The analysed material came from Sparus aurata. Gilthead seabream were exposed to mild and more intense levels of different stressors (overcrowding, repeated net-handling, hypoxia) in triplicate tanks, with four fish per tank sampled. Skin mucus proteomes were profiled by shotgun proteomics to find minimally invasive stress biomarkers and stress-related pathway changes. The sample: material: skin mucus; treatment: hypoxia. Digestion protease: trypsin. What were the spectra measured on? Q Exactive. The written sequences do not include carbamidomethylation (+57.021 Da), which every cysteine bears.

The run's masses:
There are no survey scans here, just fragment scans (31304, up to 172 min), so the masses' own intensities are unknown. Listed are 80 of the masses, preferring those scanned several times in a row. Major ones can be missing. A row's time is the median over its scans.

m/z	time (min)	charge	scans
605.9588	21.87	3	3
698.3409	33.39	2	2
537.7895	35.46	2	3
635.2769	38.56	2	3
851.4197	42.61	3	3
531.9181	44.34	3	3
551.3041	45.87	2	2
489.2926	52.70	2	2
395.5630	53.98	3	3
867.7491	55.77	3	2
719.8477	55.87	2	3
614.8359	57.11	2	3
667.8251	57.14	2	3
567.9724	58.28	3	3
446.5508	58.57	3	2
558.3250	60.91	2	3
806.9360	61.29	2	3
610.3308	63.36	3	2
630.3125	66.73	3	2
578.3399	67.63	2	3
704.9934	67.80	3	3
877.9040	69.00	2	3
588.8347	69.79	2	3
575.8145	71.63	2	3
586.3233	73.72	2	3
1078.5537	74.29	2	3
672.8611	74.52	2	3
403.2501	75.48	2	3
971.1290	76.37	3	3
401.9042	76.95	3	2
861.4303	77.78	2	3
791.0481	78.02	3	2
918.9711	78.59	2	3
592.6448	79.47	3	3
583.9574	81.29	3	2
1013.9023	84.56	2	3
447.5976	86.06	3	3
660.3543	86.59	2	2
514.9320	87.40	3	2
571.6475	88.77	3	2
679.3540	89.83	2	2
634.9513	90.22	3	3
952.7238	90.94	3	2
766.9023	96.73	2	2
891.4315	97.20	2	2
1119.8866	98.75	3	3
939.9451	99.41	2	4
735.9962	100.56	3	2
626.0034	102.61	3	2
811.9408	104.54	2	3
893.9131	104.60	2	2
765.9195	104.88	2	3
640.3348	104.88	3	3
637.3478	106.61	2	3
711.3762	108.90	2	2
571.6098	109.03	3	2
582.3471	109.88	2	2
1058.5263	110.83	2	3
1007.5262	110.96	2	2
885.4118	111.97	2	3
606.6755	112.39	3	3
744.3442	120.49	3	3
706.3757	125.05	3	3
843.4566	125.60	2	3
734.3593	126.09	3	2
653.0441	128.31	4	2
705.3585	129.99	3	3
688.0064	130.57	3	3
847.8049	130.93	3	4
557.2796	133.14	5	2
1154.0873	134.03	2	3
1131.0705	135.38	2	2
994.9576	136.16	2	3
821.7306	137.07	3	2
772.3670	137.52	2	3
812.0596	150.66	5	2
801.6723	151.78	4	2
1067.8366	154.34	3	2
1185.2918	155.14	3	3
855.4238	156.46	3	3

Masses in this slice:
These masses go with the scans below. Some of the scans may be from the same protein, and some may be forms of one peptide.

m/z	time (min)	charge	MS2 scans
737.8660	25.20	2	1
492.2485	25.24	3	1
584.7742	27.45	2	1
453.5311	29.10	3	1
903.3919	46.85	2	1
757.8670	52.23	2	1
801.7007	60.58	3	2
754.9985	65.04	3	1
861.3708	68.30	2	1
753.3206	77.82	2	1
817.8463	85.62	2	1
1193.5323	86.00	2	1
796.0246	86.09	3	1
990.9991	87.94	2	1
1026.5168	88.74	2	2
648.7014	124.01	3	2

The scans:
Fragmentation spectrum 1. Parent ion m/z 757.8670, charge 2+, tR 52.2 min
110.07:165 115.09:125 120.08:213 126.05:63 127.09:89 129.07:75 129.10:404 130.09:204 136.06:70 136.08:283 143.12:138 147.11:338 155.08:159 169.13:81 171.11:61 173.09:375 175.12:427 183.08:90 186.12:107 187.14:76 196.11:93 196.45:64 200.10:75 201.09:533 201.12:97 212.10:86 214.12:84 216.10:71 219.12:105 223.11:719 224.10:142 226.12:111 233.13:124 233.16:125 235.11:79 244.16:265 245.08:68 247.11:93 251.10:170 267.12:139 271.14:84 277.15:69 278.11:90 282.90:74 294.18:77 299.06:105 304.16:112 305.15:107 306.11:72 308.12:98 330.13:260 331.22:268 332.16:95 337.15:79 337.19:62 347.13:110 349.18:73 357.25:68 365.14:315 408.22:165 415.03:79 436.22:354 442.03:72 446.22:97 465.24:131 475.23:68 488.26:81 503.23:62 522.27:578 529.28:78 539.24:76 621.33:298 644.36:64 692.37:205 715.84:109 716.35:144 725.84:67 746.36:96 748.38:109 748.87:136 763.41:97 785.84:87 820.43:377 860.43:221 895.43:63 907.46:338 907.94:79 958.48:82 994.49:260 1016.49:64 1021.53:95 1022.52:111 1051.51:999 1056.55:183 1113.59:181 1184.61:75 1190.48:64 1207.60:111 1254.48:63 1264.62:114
Possible identities:
- SYGGVGSSGAAVGGGGFK | very high
Protein: Keratin, type II cytoskeletal 8-like (LOC115583920, A0A671XHD7) (or a close relative)
Ion assignments: 1051.51 is y13, 223.11 is a2, 522.27 is y6, 129.10 is y1-H2O, 820.43 is y10, 147.11 is y1, 907.46 is y11, 365.14 is b4, 621.33 is y7, 136.08 is Y immonium, 994.49 is y12, 120.08 is F immonium, 692.37 is y8, 130.09 is y1-NH3, 251.10 is b2, 408.22 is y4, 143.12 is int AV-CO, 465.24 is y5, 1264.62 is y16, 1207.60 is y15, 347.13 is b4-H2O, 308.12 is b3, 763.41 is y9, 278.11 is int YGG, 214.12 is int GGV, 271.14 is int GGVG, 337.15 is a4, 294.18 is y2, 129.07 is int GA, 200.10 is int GAA, 216.10 is int SGA, 277.15 is y2-NH3, 503.23 is b6-H2O, 171.11 is int AV

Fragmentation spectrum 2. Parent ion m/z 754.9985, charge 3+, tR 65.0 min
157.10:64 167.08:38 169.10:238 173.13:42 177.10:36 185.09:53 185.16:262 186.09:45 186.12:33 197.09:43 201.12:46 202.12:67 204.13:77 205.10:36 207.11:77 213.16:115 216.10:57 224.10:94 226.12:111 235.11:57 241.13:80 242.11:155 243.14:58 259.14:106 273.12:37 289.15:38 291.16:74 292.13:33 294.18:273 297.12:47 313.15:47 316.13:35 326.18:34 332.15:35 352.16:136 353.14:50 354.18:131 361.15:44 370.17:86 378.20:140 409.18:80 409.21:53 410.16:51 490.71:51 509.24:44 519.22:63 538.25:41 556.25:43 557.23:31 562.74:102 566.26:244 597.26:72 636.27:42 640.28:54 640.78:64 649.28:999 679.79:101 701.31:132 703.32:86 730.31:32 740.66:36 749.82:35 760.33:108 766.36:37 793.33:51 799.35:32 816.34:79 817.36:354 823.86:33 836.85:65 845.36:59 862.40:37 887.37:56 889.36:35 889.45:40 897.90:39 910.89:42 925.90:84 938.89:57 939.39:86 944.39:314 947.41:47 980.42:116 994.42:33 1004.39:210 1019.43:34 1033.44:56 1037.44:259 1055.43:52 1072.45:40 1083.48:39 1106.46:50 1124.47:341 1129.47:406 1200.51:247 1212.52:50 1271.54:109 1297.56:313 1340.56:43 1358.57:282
Possible identities:
- GPSQGFSSRSFSGYGGHGMSSGK via the M+1 peak | moderate
- GPSQ[+0.9840]GFSSRSFSGYGGHGMSSGK | very low
The extra dalton could be deamidation or an isotope peak.
Protein: Keratin, type II cytoskeletal 8-like (LOC115583920, A0A671XHD7) (or a close relative)
Ion assignments under the best match: 817.36 is y9, 1124.47 is y12, 1358.57 is y14, 1037.44 is y11, 566.26 is y6, 242.11 is b3, 378.20 is y4, 352.16 is y7++, 980.42 is y10, 1271.54 is y13, 760.33 is y8, 562.74 is y12++, 679.79 is y14++, 224.10 is b3-H2O, 703.32 is y7, 370.17 is b4, 409.18 is y9++, 204.13 is y2, 291.16 is y3, 519.22 is y11++, 490.71 is y10++, 410.16 is b5-NH3, 1106.46 is y12-H2O, 353.14 is b4-NH3, 313.15 is int PSQ, 509.24 is y5, 1340.56 is y14-H2O, 556.25 is b6-H2O, 636.27 is y13++, 273.12 is int SQG, 1019.43 is y11-H2O, 292.13 is int GFS, 186.12 is y2-H2O, 730.31 is b8-H2O, 799.35 is y9-H2O, 557.23 is b6-NH3

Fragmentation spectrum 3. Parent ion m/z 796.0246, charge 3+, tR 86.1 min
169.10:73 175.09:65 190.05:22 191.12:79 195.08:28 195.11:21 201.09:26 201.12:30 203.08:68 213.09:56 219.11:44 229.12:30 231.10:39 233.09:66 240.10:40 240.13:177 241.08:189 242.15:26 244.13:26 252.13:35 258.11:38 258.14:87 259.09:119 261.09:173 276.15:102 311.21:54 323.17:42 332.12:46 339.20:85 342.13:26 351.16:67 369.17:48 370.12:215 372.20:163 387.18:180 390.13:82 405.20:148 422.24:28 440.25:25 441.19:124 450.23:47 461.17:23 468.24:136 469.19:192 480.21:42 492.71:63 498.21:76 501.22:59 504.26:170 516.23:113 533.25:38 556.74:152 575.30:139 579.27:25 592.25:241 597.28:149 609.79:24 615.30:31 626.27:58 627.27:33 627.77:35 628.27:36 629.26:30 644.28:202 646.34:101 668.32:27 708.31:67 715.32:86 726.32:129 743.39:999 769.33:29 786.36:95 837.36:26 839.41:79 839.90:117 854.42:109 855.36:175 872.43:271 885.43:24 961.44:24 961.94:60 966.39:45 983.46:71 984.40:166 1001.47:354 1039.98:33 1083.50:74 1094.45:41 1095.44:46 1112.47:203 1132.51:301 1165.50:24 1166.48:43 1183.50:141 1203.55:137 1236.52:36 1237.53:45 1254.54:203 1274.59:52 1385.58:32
Possible identities:
- [-17.0265]-QEEVKEEEQAAMEEPAAVEEK | very high
Protein: Keratin, type II cytoskeletal 8-like (LOC115583920, A0A671XHD7) (or a close relative)
Ion assignments: 743.39 is y7, 1001.47 is y9, 1132.51 is y10, 872.43 is y8, 592.25 is b10++, 370.12 is b3, 1112.47 is b9, 1254.54 is b11, 469.19 is b4, 241.08 is b2, 387.18 is y3-H2O, 240.13 is int PAA, 855.36 is b7, 261.09 is int ME, 504.26 is y4, 984.40 is b8, 372.20 is y7++, 556.74 is b9++, 597.28 is b5, 405.20 is y3, 1183.50 is b10, 575.30 is y5, 1203.55 is y11, 468.24 is int PAAVE, 726.32 is b6, 441.19 is a4, 259.09 is int EE, 516.23 is int KEEE, 854.42 is y8-H2O, 276.15 is y2, 646.34 is y6, 258.14 is y2-H2O, 339.20 is int PAAV, 390.13 is int MEE, 169.10 is int PA, 983.46 is y9-H2O, 203.08 is int AM, 708.31 is b6-H2O, 233.09 is int ME-CO, 175.09 is int AM-CO, 492.71 is b8++, 213.09 is a2, 1274.59 is y12, 369.17 is int EPAA, 332.12 is int AME, 1095.44 is b9-NH3, 1237.53 is b11-H2O 13C, 966.39 is b8-H2O, 1166.48 is b10-NH3, 1094.45 is b9-H2O, 240.10 is int EQ-H2O, 231.10 is int EE-CO, 258.11 is int EQ, 1236.52 is b11-H2O, 628.27 is b11++ 13C, 627.77 is b11++, 1385.58 is b12, 229.12 is int EV, 201.12 is int EV-CO, 242.15 is int AAV, 342.13 is a3, 837.36 is b7-H2O, 579.27 is b5-H2O, 1165.50 is b10-H2O, 461.17 is int AMEE

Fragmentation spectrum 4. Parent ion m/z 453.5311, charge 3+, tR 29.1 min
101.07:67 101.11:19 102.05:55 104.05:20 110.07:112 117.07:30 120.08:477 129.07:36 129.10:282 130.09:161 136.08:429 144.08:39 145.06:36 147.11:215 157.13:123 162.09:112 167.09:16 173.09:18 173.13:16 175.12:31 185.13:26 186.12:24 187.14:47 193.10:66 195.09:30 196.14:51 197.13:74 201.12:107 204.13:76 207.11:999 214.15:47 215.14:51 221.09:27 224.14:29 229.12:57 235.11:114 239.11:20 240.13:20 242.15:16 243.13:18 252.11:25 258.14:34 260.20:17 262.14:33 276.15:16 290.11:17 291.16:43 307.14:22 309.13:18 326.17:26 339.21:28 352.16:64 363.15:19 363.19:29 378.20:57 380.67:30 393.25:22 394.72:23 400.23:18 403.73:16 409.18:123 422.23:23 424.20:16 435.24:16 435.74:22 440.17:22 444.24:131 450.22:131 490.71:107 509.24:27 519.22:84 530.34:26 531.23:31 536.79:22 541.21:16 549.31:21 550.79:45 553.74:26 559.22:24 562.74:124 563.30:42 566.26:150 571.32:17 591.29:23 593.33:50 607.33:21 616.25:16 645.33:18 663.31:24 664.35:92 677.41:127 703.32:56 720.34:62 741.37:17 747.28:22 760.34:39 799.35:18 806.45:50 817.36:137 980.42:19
Possible identities:
- SFSGYGGHGMSSGK | very high
Protein: Keratin, type II cytoskeletal 8-like (LOC115583920, A0A671XHD7) (or a close relative)
Ion assignments: 207.11 is a2, 120.08 is F immonium, 136.08 is Y immonium, 129.10 is y1-H2O, 147.11 is y1, 130.09 is y1-NH3, 566.26 is y6, 817.36 is y9, 562.74 is y12++, 409.18 is y9++, 235.11 is b2, 110.07 is H immonium, 490.71 is y10++, 519.22 is y11++, 204.13 is y2, 193.10 is int GY-CO, 352.16 is y7++, 378.20 is y4, 703.32 is y7, 291.16 is y3, 760.34 is y8, 145.06 is int SG, 117.07 is int SG-CO, 195.09 is int GH, 380.67 is y8++, 509.24 is y5, 221.09 is int GY, 553.74 is y12-H2O++, 252.11 is int GGH, 186.12 is y2-H2O, 104.05 is M immonium, 101.11 is K immonium, 980.42 is y10, 309.13 is int GGHG, 799.35 is y9-H2O, 167.09 is int GH-CO

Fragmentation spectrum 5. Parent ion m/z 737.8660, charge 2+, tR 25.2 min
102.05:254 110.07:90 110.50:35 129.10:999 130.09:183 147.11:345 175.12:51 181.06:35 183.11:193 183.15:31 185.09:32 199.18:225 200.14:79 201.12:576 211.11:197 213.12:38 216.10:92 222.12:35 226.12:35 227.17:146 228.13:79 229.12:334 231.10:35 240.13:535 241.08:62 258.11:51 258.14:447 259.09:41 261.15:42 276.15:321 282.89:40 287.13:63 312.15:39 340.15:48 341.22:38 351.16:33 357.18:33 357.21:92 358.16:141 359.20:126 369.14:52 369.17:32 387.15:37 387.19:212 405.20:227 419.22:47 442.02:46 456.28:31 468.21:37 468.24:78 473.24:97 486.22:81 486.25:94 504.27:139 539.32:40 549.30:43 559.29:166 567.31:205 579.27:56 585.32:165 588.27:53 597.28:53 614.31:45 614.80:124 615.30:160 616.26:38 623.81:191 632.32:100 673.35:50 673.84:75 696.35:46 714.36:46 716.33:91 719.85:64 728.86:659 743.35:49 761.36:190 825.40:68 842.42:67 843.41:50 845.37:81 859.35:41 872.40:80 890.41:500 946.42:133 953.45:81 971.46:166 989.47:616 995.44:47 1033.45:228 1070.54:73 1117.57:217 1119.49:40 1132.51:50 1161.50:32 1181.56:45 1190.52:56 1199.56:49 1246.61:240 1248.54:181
Possible identities:
- EVEKVEEQVEEK | very high
Protein: Keratin, type II cytoskeletal 8-like (LOC115583920, A0A671XHD7) (or a close relative)
Ion assignments: 129.10 is y1-H2O, 728.86 is parent-H2O++, 989.47 is y8, 201.12 is a2, 890.41 is y7, 258.14 is y2-H2O, 147.11 is y1, 229.12 is b2, 276.15 is y2, 102.05 is a1, 1246.61 is y10, 405.20 is y3, 1117.57 is y9, 387.19 is y3-H2O, 567.31 is b5-H2O, 211.11 is b2-H2O, 623.81 is y10++, 761.36 is y6, 130.09 is y1-NH3, 559.29 is y9++, 971.46 is b8, 585.32 is b5, 615.30 is y10-H2O++ 13C, 358.16 is b3, 504.27 is y4, 614.80 is y10-H2O++, 632.32 is y5, 486.25 is b4, 357.21 is int VEK, 953.45 is b8-H2O, 486.22 is int VEEQ, 872.40 is y7-H2O, 228.13 is int QV, 200.14 is int QV-CO, 468.24 is b4-H2O, 1070.54 is b9, 825.40 is b7-H2O, 241.08 is int EE-H2O, 369.14 is int EEQ-H2O, 258.11 is int EQ, 843.41 is b7, 743.35 is y6-H2O, 340.15 is b3-H2O, 714.36 is b6, 696.35 is b6-H2O, 614.31 is y5-H2O, 1181.56 is b10-H2O, 259.09 is int EE, 387.15 is int EEQ, 231.10 is int EE-CO, 357.18 is int EQV, 456.28 is int VEKV

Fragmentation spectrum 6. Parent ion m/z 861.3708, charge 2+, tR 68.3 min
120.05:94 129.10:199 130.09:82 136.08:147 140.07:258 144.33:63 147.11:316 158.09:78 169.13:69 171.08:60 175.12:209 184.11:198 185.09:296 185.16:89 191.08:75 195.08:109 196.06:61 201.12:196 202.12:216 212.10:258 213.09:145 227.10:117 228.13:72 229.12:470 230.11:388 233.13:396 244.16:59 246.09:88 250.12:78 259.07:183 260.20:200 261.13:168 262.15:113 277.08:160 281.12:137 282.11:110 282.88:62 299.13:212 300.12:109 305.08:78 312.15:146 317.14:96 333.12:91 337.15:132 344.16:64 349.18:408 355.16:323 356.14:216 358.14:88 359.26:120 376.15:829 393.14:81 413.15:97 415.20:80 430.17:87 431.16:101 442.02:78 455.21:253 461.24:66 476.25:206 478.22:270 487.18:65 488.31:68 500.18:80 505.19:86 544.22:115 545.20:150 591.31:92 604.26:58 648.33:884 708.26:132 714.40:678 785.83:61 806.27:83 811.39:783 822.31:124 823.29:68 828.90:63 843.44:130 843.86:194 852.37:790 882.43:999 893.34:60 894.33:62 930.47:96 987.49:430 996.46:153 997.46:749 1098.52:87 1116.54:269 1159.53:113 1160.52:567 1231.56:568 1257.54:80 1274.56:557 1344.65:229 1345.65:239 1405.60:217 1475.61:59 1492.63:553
Possible identities:
- QTSMNYN[+0.9840]AYGLESSR | very high
Protein: Keratin, type II cytoskeletal 8-like (LOC115583920, A0A671XHD7) (or a close relative)
Ion assignments: 882.43 is y8, 648.33 is y6, 852.37 is parent-H2O++, 811.39 is y7, 997.46 is y9, 1160.52 is y10, 1274.56 is y11, 1492.63 is y13, 349.18 is y3, 230.11 is b2, 478.22 is y4, 212.10 is b2-H2O, 1405.60 is y12, 202.12 is a2, 299.13 is b3-H2O, 175.12 is y1, 545.20 is b5-NH3, 136.08 is Y immonium, 213.09 is b2-NH3, 708.26 is b6-NH3, 822.31 is b7-H2O, 544.22 is b5-H2O, 262.15 is y2, 300.12 is b3-NH3, 431.16 is b4-NH3, 317.14 is b3, 591.31 is y5, 333.12 is int SMN, 246.09 is int MN, 430.17 is b4-H2O, 393.14 is int NYN[+0.9840], 1257.54 is y11-NH3, 158.09 is y1-NH3, 823.29 is b7-NH3, 894.33 is b8-NH3, 893.34 is b8-H2O, 1475.61 is y13-NH3

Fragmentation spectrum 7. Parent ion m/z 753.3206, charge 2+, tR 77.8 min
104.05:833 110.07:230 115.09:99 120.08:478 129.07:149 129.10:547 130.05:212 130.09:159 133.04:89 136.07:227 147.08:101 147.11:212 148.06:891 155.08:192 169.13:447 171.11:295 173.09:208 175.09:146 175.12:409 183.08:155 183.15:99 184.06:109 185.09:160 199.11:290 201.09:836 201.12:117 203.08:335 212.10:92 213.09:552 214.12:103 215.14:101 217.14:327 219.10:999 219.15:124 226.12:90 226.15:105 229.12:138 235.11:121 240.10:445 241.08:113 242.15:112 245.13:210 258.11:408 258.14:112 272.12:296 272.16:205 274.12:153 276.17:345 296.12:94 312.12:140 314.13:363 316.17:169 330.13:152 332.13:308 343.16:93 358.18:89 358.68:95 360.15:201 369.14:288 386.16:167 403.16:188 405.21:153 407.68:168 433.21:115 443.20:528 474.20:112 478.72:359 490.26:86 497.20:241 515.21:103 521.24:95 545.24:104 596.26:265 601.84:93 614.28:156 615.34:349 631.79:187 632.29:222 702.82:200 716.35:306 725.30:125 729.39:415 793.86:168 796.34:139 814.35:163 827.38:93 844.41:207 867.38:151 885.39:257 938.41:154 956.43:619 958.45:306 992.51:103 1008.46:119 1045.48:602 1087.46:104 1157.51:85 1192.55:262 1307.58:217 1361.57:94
Possible identities:
- EQEQVEAAAMAEAE | very high
Protein: Keratin, type II cytoskeletal 8-like (LOC115583920, A0A671XHD7) (or a close relative)
Ion assignments: 219.10 is y2, 148.06 is y1, 201.09 is y2-H2O, 104.05 is M immonium, 956.43 is b9, 240.10 is b2-H2O, 258.11 is b2, 332.13 is int MAE, 272.12 is int EAA, 369.14 is b3-H2O, 596.26 is b5-H2O, 885.39 is b8, 497.20 is b4-H2O, 130.05 is y1-H2O, 403.16 is int AMAE, 386.16 is int QEQ, 814.35 is b7, 614.28 is b5, 938.41 is b9-H2O, 274.12 is int AAM, 330.13 is y3-H2O, 867.38 is b8-H2O, 796.34 is b7-H2O, 725.30 is b6-H2O, 241.08 is b2-NH3, 1087.46 is b10, 515.21 is b4, 214.12 is int AAA, 343.16 is int EAAA

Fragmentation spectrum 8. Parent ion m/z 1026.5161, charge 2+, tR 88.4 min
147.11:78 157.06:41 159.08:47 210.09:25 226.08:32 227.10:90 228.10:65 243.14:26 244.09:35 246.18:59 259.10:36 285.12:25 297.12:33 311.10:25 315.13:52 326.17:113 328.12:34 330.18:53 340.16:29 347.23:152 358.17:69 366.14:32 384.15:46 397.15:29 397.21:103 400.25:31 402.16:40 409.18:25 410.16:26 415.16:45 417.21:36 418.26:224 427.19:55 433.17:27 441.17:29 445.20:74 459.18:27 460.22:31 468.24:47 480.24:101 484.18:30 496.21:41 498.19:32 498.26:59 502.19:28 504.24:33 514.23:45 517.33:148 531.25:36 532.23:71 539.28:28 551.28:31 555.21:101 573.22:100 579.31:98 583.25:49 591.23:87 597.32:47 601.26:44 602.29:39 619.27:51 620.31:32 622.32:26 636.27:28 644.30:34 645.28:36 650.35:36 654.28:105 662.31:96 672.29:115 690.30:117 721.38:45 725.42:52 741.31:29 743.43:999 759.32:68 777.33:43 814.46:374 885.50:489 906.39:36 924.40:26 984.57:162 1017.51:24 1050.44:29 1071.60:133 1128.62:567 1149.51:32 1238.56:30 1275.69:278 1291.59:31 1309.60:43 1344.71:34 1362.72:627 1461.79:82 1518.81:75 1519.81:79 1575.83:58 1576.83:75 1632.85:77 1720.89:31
Possible identities:
- ASSSSGGGVSFGSVAAPEVATVK | very high
Protein: Keratin, type II cytoskeletal 8-like (LOC115583920, A0A671XHD7) (or a close relative)
Ion assignments: 743.43 is y7, 1362.72 is y14, 1128.62 is y12, 885.50 is y9, 814.46 is y8, 1275.69 is y13, 418.26 is y4, 984.57 is y10, 347.23 is y3, 517.33 is y5, 1071.60 is y11, 690.30 is b9, 672.29 is b9-H2O, 326.17 is int PEV, 397.21 is int APEV, 573.22 is b8-H2O, 662.31 is a9, 227.10 is int PE, 591.23 is b8, 1461.79 is y15, 1519.81 is y16 13C, 147.11 is y1, 1632.85 is y18, 1518.81 is y16, 1576.83 is y17 13C, 759.32 is b10-H2O, 228.10 is b3-H2O, 498.26 is int PEVAT, 246.18 is y2, 1575.83 is y17, 315.13 is b4-H2O, 725.42 is y7-H2O, 159.08 is b2, 597.32 is int PEVATV, 1309.60 is b16, 777.33 is b10, 402.16 is b5-H2O, 259.10 is int SGGG, 906.39 is b11-H2O, 1344.71 is y14-H2O, 1149.51 is b14-H2O, 1291.59 is b16-H2O, 400.25 is y4-H2O, 1238.56 is b15, 1050.44 is b13-H2O, 459.18 is b6-H2O, 924.40 is b11, 1017.51 is parent-H2O++

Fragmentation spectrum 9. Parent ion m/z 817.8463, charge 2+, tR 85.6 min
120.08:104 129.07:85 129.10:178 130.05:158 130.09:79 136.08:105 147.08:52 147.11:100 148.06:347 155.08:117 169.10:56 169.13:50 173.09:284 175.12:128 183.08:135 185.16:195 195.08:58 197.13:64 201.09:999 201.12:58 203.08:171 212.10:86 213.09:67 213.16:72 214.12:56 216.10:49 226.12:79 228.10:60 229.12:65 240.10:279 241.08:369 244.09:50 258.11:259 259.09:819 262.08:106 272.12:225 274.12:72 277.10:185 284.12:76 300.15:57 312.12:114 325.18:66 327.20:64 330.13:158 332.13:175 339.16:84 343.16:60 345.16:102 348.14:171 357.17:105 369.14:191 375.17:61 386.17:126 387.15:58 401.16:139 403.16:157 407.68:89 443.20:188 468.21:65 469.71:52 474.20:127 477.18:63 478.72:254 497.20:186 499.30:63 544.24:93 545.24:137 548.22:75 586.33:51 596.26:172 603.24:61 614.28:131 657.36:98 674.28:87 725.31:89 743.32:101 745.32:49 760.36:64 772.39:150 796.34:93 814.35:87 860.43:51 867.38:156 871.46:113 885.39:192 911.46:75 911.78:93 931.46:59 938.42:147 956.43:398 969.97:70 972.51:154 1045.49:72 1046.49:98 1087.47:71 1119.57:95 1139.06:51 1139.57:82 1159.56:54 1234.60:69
Compared with scan 7, this peptide measures about 129.05 Da heavier. Recurring here: that scan's b2, b5, b7, b8, b9, b10 and y1. Shifted by that mass: scan 7's y2 to 348.14 (y3 here).
Possible identities:
- EQEQVEAAAMAEAEE | very high
Protein: Keratin, type II cytoskeletal 8-like (LOC115583920, A0A671XHD7) (or a close relative)
Ion assignments: 259.09 is y2-H2O, 956.43 is b9, 241.08 is b2-NH3, 148.06 is y1, 240.10 is b2-H2O, 258.11 is b2, 272.12 is int EAA, 885.39 is b8, 369.14 is b3-H2O, 497.20 is b4-H2O, 277.10 is y2, 332.13 is int MAE, 596.26 is b5-H2O, 348.14 is y3, 130.05 is y1-H2O, 330.13 is y3-H2O, 403.16 is int AMAE, 867.38 is b8-H2O, 938.42 is b9-H2O, 401.16 is int AEAE, 614.28 is b5, 386.17 is int QEQ, 357.17 is int EQV, 345.16 is int AAAM, 743.32 is b6, 796.34 is b7-H2O, 725.31 is b6-H2O, 814.35 is b7, 339.16 is int EQV-H2O, 548.22 is y5, 274.12 is int AAM, 1087.47 is b10, 477.18 is y4, 343.16 is int EAAA, 387.15 is b3, 300.15 is int VEA, 214.12 is int AAA

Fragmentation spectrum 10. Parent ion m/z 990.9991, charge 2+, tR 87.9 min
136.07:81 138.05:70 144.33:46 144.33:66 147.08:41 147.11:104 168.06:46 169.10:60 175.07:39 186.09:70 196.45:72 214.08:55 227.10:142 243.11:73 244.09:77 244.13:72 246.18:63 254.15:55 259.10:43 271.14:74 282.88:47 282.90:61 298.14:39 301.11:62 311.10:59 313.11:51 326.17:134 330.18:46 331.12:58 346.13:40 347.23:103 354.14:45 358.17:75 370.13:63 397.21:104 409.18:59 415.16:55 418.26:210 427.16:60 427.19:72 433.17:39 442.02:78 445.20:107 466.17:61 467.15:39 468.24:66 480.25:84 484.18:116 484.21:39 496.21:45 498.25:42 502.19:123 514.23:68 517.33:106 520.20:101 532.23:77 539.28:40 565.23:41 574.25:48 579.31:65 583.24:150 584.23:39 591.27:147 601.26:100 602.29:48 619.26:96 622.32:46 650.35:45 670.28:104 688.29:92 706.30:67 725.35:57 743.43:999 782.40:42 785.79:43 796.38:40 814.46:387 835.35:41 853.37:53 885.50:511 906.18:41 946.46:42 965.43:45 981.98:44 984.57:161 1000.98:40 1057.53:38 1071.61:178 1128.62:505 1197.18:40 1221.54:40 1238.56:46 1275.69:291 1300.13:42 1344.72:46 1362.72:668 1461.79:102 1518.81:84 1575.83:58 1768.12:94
Compared with scan 8, this peptide measures about 71.03 Da lighter. The peaks in common include scan 8's y10, y11, y12, y13, y14, y15, y16 and y17. Shifted by that mass: that scan's b8 to 520.20 (b7 here), b9 to 619.26 (b8 here), b10 to 706.30 (b9 here), b11 to 853.37 (b10 here), b16 to 1238.56 (b15 here).
Possible identities:
- SSSSGGGVSFGSVAAPEVATVK | very high
Protein: Keratin, type II cytoskeletal 8-like (LOC115583920, A0A671XHD7) (or a close relative)
Ion assignments: 743.43 is y7, 1362.72 is y14, 885.50 is y9, 1128.62 is y12, 814.46 is y8, 1275.69 is y13, 418.26 is y4, 1071.61 is y11, 984.57 is y10, 591.27 is a8, 227.10 is int PE, 326.17 is int PEV, 502.19 is b7-H2O, 517.33 is y5, 147.11 is y1, 397.21 is int APEV, 347.23 is y3, 1461.79 is y15, 520.20 is b7, 601.26 is b8-H2O, 619.26 is b8, 688.29 is b9-H2O, 1518.81 is y16, 244.09 is b3-H2O, 271.14 is int GGGV, 244.13 is int GVS, 706.30 is b9, 246.18 is y2, 169.10 is int AP, 331.12 is b4-H2O, 1575.83 is y17, 853.37 is b10, 1238.56 is b15, 1344.72 is y14-H2O, 981.98 is parent-H2O++, 259.10 is int SGGG, 498.25 is int PEVAT, 835.35 is b10-H2O, 147.08 is a2, 298.14 is int APE, 175.07 is b2

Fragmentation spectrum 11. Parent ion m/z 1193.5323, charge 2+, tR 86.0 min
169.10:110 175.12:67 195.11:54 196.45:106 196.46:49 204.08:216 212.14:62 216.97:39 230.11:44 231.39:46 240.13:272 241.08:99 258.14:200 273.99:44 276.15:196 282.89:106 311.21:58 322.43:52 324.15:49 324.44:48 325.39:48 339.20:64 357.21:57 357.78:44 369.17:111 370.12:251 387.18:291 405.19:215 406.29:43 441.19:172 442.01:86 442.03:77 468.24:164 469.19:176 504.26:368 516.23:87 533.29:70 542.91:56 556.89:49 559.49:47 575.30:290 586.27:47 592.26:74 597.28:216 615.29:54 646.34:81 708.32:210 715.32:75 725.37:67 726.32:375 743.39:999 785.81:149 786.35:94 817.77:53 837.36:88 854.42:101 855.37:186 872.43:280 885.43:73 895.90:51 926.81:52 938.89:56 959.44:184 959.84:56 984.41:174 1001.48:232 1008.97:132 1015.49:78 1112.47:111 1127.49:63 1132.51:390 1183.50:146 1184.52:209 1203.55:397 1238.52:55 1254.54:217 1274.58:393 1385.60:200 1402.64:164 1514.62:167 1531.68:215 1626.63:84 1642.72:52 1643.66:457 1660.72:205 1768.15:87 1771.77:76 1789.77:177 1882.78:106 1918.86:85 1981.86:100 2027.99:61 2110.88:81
The same neutral mass as scan 3, in a different charge state and at about the same time. The peaks in common include scan 3's y5, y6, y7, y8, y9, y10, y11 and y12.
Possible identities:
- [-17.0265]-QEEVKEEEQAAMEEPAAVEEK | very high
Protein: Keratin, type II cytoskeletal 8-like (LOC115583920, A0A671XHD7) (or a close relative)
Ion assignments: 743.39 is y7, 1643.66 is b14, 1203.55 is y11, 1274.58 is y12, 1132.51 is y10, 726.32 is b6, 504.26 is y4, 387.18 is y3-H2O, 575.30 is y5, 872.43 is y8, 240.13 is int PAA, 370.12 is b3, 1001.48 is y9, 1254.54 is b11, 597.28 is b5, 405.19 is y3, 1531.68 is y14, 708.32 is b6-H2O, 1184.52 is parent-H2O++, 1660.72 is y15, 258.14 is y2-H2O, 276.15 is y2, 855.37 is b7, 959.44 is y17++, 1789.77 is y16, 469.19 is b4, 984.41 is b8, 441.19 is a4, 1514.62 is b13, 1402.64 is y13, 468.24 is int PAAVE, 1183.50 is b10, 1008.97 is y18++, 1112.47 is b9, 369.17 is int EPAA, 169.10 is int PA, 1882.78 is b17, 854.42 is y8-H2O, 1981.86 is b18, 241.08 is b2, 837.36 is b7-H2O, 516.23 is int KEEE, 1626.63 is b14-NH3, 646.34 is y6, 2110.88 is b19, 1771.77 is y16-H2O, 592.26 is b10++, 725.37 is y7-H2O, 339.20 is int PAAV, 357.21 is int EVK, 1642.72 is y15-H2O

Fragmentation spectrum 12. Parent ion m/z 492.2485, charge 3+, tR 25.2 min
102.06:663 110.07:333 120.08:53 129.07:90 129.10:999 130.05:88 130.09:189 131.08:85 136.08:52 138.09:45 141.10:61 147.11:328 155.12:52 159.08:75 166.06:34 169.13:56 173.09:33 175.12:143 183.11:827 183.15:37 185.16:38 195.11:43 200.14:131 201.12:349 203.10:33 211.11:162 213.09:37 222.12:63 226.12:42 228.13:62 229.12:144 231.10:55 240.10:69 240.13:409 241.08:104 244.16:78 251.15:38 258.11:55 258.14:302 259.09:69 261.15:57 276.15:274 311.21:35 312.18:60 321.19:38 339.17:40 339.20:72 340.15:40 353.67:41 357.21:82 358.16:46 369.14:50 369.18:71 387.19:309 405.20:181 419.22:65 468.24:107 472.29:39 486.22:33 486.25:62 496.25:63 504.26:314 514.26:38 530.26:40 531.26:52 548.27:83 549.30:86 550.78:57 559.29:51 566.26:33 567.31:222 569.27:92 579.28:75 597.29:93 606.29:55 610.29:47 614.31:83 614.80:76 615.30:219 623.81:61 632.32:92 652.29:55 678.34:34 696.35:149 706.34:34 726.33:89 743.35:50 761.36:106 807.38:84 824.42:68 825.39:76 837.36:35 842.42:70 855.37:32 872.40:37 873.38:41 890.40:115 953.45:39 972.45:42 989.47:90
The same neutral mass as scan 5, in a different charge state and at about the same time. Shared peaks include scan 5's y3, y4, y5, y6, y7, y8, y9++ and y10++.
Possible identities:
- EVEKVEEQVEEK | very high
Protein: Keratin, type II cytoskeletal 8-like (LOC115583920, A0A671XHD7) (or a close relative)
Ion assignments: 129.10 is y1-H2O, 102.06 is a1, 201.12 is a2, 147.11 is y1, 504.26 is y4, 387.19 is y3-H2O, 258.14 is y2-H2O, 276.15 is y2, 567.31 is b5-H2O, 615.30 is y5-NH3, 130.09 is y1-NH3, 405.20 is y3, 211.11 is b2-H2O, 696.35 is b6-H2O, 229.12 is b2, 200.14 is int QV-CO, 890.40 is y7, 468.24 is b4-H2O, 761.36 is y6, 241.08 is int EE-H2O, 632.32 is y5, 989.47 is y8, 614.31 is y5-H2O, 357.21 is int VEK, 614.80 is y10-H2O++, 825.39 is b7-H2O, 339.20 is int VEK-H2O, 240.10 is int EQ-H2O, 259.09 is int EE, 486.25 is b4, 228.13 is int QV, 623.81 is y10++, 550.78 is y9-NH3++, 258.11 is int EQ, 231.10 is int EE-CO, 559.29 is y9++, 743.35 is y6-H2O, 358.16 is b3, 972.45 is y8-NH3, 873.38 is y7-NH3, 340.15 is b3-H2O, 953.45 is b8-H2O, 872.40 is y7-H2O, 486.22 is int VEEQ, 203.10 is y3++

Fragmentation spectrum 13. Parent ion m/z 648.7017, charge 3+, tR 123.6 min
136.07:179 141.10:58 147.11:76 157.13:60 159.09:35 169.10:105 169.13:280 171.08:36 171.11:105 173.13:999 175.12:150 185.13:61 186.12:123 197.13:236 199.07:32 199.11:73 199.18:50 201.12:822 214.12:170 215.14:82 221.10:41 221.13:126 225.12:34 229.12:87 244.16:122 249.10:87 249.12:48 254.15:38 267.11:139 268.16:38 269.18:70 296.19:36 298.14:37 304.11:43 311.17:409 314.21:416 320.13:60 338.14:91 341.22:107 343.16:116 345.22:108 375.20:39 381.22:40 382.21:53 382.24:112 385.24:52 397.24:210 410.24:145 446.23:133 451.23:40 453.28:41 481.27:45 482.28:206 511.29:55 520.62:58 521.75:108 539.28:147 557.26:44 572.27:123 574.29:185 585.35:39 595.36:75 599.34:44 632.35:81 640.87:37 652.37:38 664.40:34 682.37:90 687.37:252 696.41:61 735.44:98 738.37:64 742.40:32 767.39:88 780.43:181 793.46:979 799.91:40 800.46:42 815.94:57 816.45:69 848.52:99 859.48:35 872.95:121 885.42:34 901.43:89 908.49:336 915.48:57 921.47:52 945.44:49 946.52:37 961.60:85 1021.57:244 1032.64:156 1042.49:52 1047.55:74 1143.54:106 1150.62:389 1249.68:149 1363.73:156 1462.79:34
Possible identities:
- SLLAPVNVEIDPTIHGIR | very high
Protein: Keratin, type II cytoskeletal 8-like (LOC115583920, A0A671XHD7) (or a close relative)
Ion assignments: 173.13 is a2, 793.46 is y7, 201.12 is b2, 314.21 is b3, 311.17 is int PVN, 1150.62 is y10, 908.49 is y8, 169.13 is int PV-CO, 1021.57 is y9, 197.13 is int PV, 397.24 is y7++, 482.28 is y4, 780.43 is y14++, 214.12 is int VN, 1363.73 is y12, 175.12 is y1, 1249.68 is y11, 539.28 is int PVNVE, 410.24 is int PVNV, 446.23 is y8-NH3++, 186.12 is int VN-CO, 343.16 is int NVE, 345.22 is y3, 169.10 is int AP, 171.11 is int GI, 682.37 is y12++, 229.12 is int VE, 215.14 is int TI, 595.36 is y5, 199.11 is int PT, 816.45 is y15++ 13C, 696.41 is y6, 185.13 is int LA, 157.13 is int LA-CO, 141.10 is int AP-CO, 815.94 is y15++, 511.29 is y9++, 382.21 is int APVN, 385.24 is b4, 268.16 is int APV, 652.37 is int PVNVEI, 296.19 is b3-H2O

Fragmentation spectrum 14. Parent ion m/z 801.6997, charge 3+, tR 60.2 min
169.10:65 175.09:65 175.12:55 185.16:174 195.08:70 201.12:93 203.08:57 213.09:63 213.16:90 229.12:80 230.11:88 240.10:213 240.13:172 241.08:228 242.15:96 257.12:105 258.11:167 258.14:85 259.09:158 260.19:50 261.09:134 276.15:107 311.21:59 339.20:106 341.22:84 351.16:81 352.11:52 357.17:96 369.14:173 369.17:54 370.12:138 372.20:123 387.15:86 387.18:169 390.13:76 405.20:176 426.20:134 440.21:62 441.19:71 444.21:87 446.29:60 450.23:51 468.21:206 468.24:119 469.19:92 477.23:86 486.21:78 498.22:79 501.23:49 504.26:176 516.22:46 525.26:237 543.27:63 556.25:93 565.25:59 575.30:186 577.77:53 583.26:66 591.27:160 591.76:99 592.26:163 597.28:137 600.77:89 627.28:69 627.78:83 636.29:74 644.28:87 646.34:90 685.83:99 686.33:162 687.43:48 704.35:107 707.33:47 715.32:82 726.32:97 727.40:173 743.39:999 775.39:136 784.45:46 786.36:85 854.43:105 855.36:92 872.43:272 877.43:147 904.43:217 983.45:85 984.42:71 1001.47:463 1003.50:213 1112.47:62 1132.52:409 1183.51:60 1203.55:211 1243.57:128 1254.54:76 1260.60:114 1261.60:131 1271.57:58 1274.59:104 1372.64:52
Against scan 3, this peptide measures about 17.03 Da heavier. Recurring here: that scan's y6, y7, y7++, y8, y9, y10, y11 and y12. Moved by the same mass, divided by the ion's charge: that scan's b2 to 258.11, b3 to 387.15, b4 to 486.21, b8++ to 501.23, b9++ to 565.25.
Possible identities:
- QEEVKEEEQAAMEEPAAVEEK | very high
Protein: Keratin, type II cytoskeletal 8-like (LOC115583920, A0A671XHD7) (or a close relative)
Ion assignments: 743.39 is y7, 1001.47 is y9, 1132.52 is y10, 872.43 is y8, 241.08 is b2-NH3, 240.10 is b2-H2O, 1203.55 is y11, 468.21 is b4-H2O, 575.30 is y5, 504.26 is y4, 405.20 is y3, 369.14 is b3-H2O, 240.13 is int PAA, 387.18 is y3-H2O, 258.11 is b2, 259.09 is int EE, 370.12 is b3-NH3, 597.28 is b5-NH3, 261.09 is int ME, 1243.57 is a11, 372.20 is y7++, 468.24 is int PAAVE, 276.15 is y2, 339.20 is int PAAV, 854.43 is y8-H2O, 1274.59 is y12, 591.76 is b10-H2O++, 726.32 is b6-NH3, 242.15 is int AAV, 556.25 is b9-H2O++, 201.12 is int EV-CO, 469.19 is b4-NH3, 855.36 is b7-NH3, 646.34 is y6, 600.77 is b10++, 230.11 is a2, 387.15 is b3, 258.14 is y2-H2O, 627.78 is b11-NH3++, 229.12 is int EV, 486.21 is b4, 390.13 is int MEE, 1254.54 is b11-NH3, 636.29 is b11++, 984.42 is b8-NH3, 627.28 is b11-H2O++, 175.09 is int AM-CO, 169.10 is int PA, 1112.47 is b9-NH3, 565.25 is b9++, 1271.57 is b11, 203.08 is int AM, 369.17 is int EPAA, 501.23 is b8++, 516.22 is int KEEE
Likely interfering peptide: VLQQEVEAINGSADK/2 at m/z 800.91, with 213.16 is b2, 341.22 is b3, 477.23 is y5, 591.27 is y6, 704.35 is y7, 775.39 is y8, 904.43 is y9, 1003.50 is y10, 1260.60 is y12

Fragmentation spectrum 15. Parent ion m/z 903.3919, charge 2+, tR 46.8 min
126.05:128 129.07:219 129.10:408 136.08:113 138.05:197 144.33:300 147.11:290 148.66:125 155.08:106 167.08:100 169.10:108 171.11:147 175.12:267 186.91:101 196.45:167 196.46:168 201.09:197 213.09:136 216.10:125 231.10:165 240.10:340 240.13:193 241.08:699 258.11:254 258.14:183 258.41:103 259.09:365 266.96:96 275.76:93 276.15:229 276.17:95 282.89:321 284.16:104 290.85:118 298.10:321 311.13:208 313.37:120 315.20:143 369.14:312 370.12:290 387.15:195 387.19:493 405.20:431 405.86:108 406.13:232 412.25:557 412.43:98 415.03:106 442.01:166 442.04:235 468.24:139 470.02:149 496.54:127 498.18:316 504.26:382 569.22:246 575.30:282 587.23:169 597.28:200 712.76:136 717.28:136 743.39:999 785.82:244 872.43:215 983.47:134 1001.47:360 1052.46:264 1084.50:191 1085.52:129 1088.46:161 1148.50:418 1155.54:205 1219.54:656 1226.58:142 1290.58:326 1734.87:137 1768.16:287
Compared with scan 14, the neutral mass is about 597.31 Da lighter. Recurring here: that scan's y2, y3, y4, y5, y7, y8 and y9.
Possible identities:
- EEEQAAM[+15.9949]EEPAAVEEK | high
Protein: Keratin, type II cytoskeletal 8-like (LOC115583920, A0A671XHD7) (or a close relative)
Ion assignments: 743.39 is y7, 241.08 is b2-H2O, 1219.54 is y11, 387.19 is y3-H2O, 405.20 is y3, 1148.50 is y10, 129.10 is y1-H2O, 504.26 is y4, 259.09 is b2, 1001.47 is y9, 240.10 is int EQ-H2O, 1290.58 is y12, 498.18 is b4-H2O, 369.14 is int EEQ-H2O, 147.11 is y1, 370.12 is b3-H2O, 575.30 is y5, 258.11 is int EQ, 569.22 is b5-H2O, 406.13 is int M[+15.9949]EE, 276.15 is y2, 872.43 is y8, 1155.54 is y11-CH4SO, 597.28 is int PAAVEE, 387.15 is int EEQ, 240.13 is int PAA, 1084.50 is y10-CH4SO, 258.14 is y2-H2O, 587.23 is b5, 231.10 is a2, 171.11 is int AV, 1226.58 is y12-CH4SO, 468.24 is int PAAVE, 983.47 is y9-H2O, 169.10 is int PA

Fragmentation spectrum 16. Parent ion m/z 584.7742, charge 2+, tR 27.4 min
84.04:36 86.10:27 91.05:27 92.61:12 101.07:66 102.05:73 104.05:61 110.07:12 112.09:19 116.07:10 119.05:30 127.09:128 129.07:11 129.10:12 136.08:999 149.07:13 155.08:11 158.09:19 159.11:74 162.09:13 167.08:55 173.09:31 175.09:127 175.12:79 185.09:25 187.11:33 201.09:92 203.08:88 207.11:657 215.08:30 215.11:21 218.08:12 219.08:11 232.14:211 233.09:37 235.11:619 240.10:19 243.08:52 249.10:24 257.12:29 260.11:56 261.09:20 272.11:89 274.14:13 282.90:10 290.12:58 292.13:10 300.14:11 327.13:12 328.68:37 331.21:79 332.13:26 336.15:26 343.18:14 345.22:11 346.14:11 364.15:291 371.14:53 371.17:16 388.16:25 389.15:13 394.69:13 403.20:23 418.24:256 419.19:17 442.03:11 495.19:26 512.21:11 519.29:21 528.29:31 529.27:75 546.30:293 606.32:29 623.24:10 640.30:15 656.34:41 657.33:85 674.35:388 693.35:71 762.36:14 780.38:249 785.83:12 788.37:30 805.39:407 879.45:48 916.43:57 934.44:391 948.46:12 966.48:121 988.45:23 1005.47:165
Possible identities:
- YAEMQQSVGR | very high
Protein: Keratin, type II cytoskeletal 8-like (LOC115583920, A0A671XHD7) (or a close relative)
Ion assignments: 136.08 is Y immonium, 207.11 is a2, 235.11 is b2, 805.39 is y7, 934.44 is y8, 674.35 is y6, 546.30 is y5, 364.15 is b3, 418.24 is y4, 232.14 is y2, 1005.47 is y9, 201.09 is int AE, 657.33 is y6-NH3, 175.12 is y1, 331.21 is y3, 529.27 is y5-NH3, 159.11 is int SV-CO, 102.05 is E immonium, 101.07 is Q immonium, 104.05 is M immonium, 916.43 is y8-H2O, 260.11 is int MQ, 371.14 is int EMQ-H2O, 243.08 is int EM-H2O, 656.34 is y6-H2O, 328.68 is y6-H2O++, 233.09 is int EM-CO, 84.04 is E-H2O immonium, 187.11 is int SV, 173.09 is int AE-CO, 528.29 is y5-H2O, 788.37 is y7-NH3, 257.12 is int QQ, 495.19 is b4, 332.13 is int AEM, 336.15 is a3, 388.16 is int MQQ, 403.20 is y7++, 988.45 is y9-NH3, 215.11 is y2-NH3, 261.09 is int EM, 112.09 is R-NH3 immonium, 158.09 is y1-NH3, 394.69 is y7-NH3++, 389.15 is int EMQ, 346.14 is b3-H2O, 623.24 is b5

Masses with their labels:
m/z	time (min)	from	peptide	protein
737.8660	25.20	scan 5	EVEKVEEQVEEK	Keratin, type II cytoskeletal 8-like (A0A671XHD7) (or a close relative)
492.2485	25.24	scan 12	EVEKVEEQVEEK	Keratin, type II cytoskeletal 8-like (A0A671XHD7) (or a close relative)
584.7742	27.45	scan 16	YAEMQQSVGR	Keratin, type II cytoskeletal 8-like (A0A671XHD7) (or a close relative)
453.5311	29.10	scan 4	SFSGYGGHGMSSGK	Keratin, type II cytoskeletal 8-like (A0A671XHD7) (or a close relative)
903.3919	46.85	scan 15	EEEQAAM[+15.9949]EEPAAVEEK	Keratin, type II cytoskeletal 8-like (A0A671XHD7) (or a close relative)
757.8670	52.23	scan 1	SYGGVGSSGAAVGGGGFK	Keratin, type II cytoskeletal 8-like (A0A671XHD7) (or a close relative)
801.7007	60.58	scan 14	QEEVKEEEQAAMEEPAAVEEK	Keratin, type II cytoskeletal 8-like (A0A671XHD7) (or a close relative)
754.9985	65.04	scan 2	GPSQGFSSRSFSGYGGHGMSSGK via the M+1 peak (uncertain)	Keratin, type II cytoskeletal 8-like (A0A671XHD7) (or a close relative)
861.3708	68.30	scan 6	QTSMNYN[+0.9840]AYGLESSR	Keratin, type II cytoskeletal 8-like (A0A671XHD7) (or a close relative)
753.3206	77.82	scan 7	EQEQVEAAAMAEAE	Keratin, type II cytoskeletal 8-like (A0A671XHD7) (or a close relative)
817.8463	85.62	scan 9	EQEQVEAAAMAEAEE	Keratin, type II cytoskeletal 8-like (A0A671XHD7) (or a close relative)
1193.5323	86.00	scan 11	[-17.0265]-QEEVKEEEQAAMEEPAAVEEK	Keratin, type II cytoskeletal 8-like (A0A671XHD7) (or a close relative)
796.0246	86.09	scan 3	[-17.0265]-QEEVKEEEQAAMEEPAAVEEK	Keratin, type II cytoskeletal 8-like (A0A671XHD7) (or a close relative)
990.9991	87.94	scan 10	SSSSGGGVSFGSVAAPEVATVK	Keratin, type II cytoskeletal 8-like (A0A671XHD7) (or a close relative)
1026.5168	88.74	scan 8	ASSSSGGGVSFGSVAAPEVATVK	Keratin, type II cytoskeletal 8-like (A0A671XHD7) (or a close relative)
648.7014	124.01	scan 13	SLLAPVNVEIDPTIHGIR	Keratin, type II cytoskeletal 8-like (A0A671XHD7) (or a close relative)

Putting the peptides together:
- Scans 1, 2, 3, 4, 5, 6, 7, 8, 9, 10, 11, 12, 13, 14, 15 and 16: 13 peptides of Keratin, type II cytoskeletal 8-like (LOC115583920, A0A671XHD7). These scans cover residues 45-67, 75-92, 140-157, 355-364, 482-496, 510-532, 558-569 and 578-613 of its 613 residues.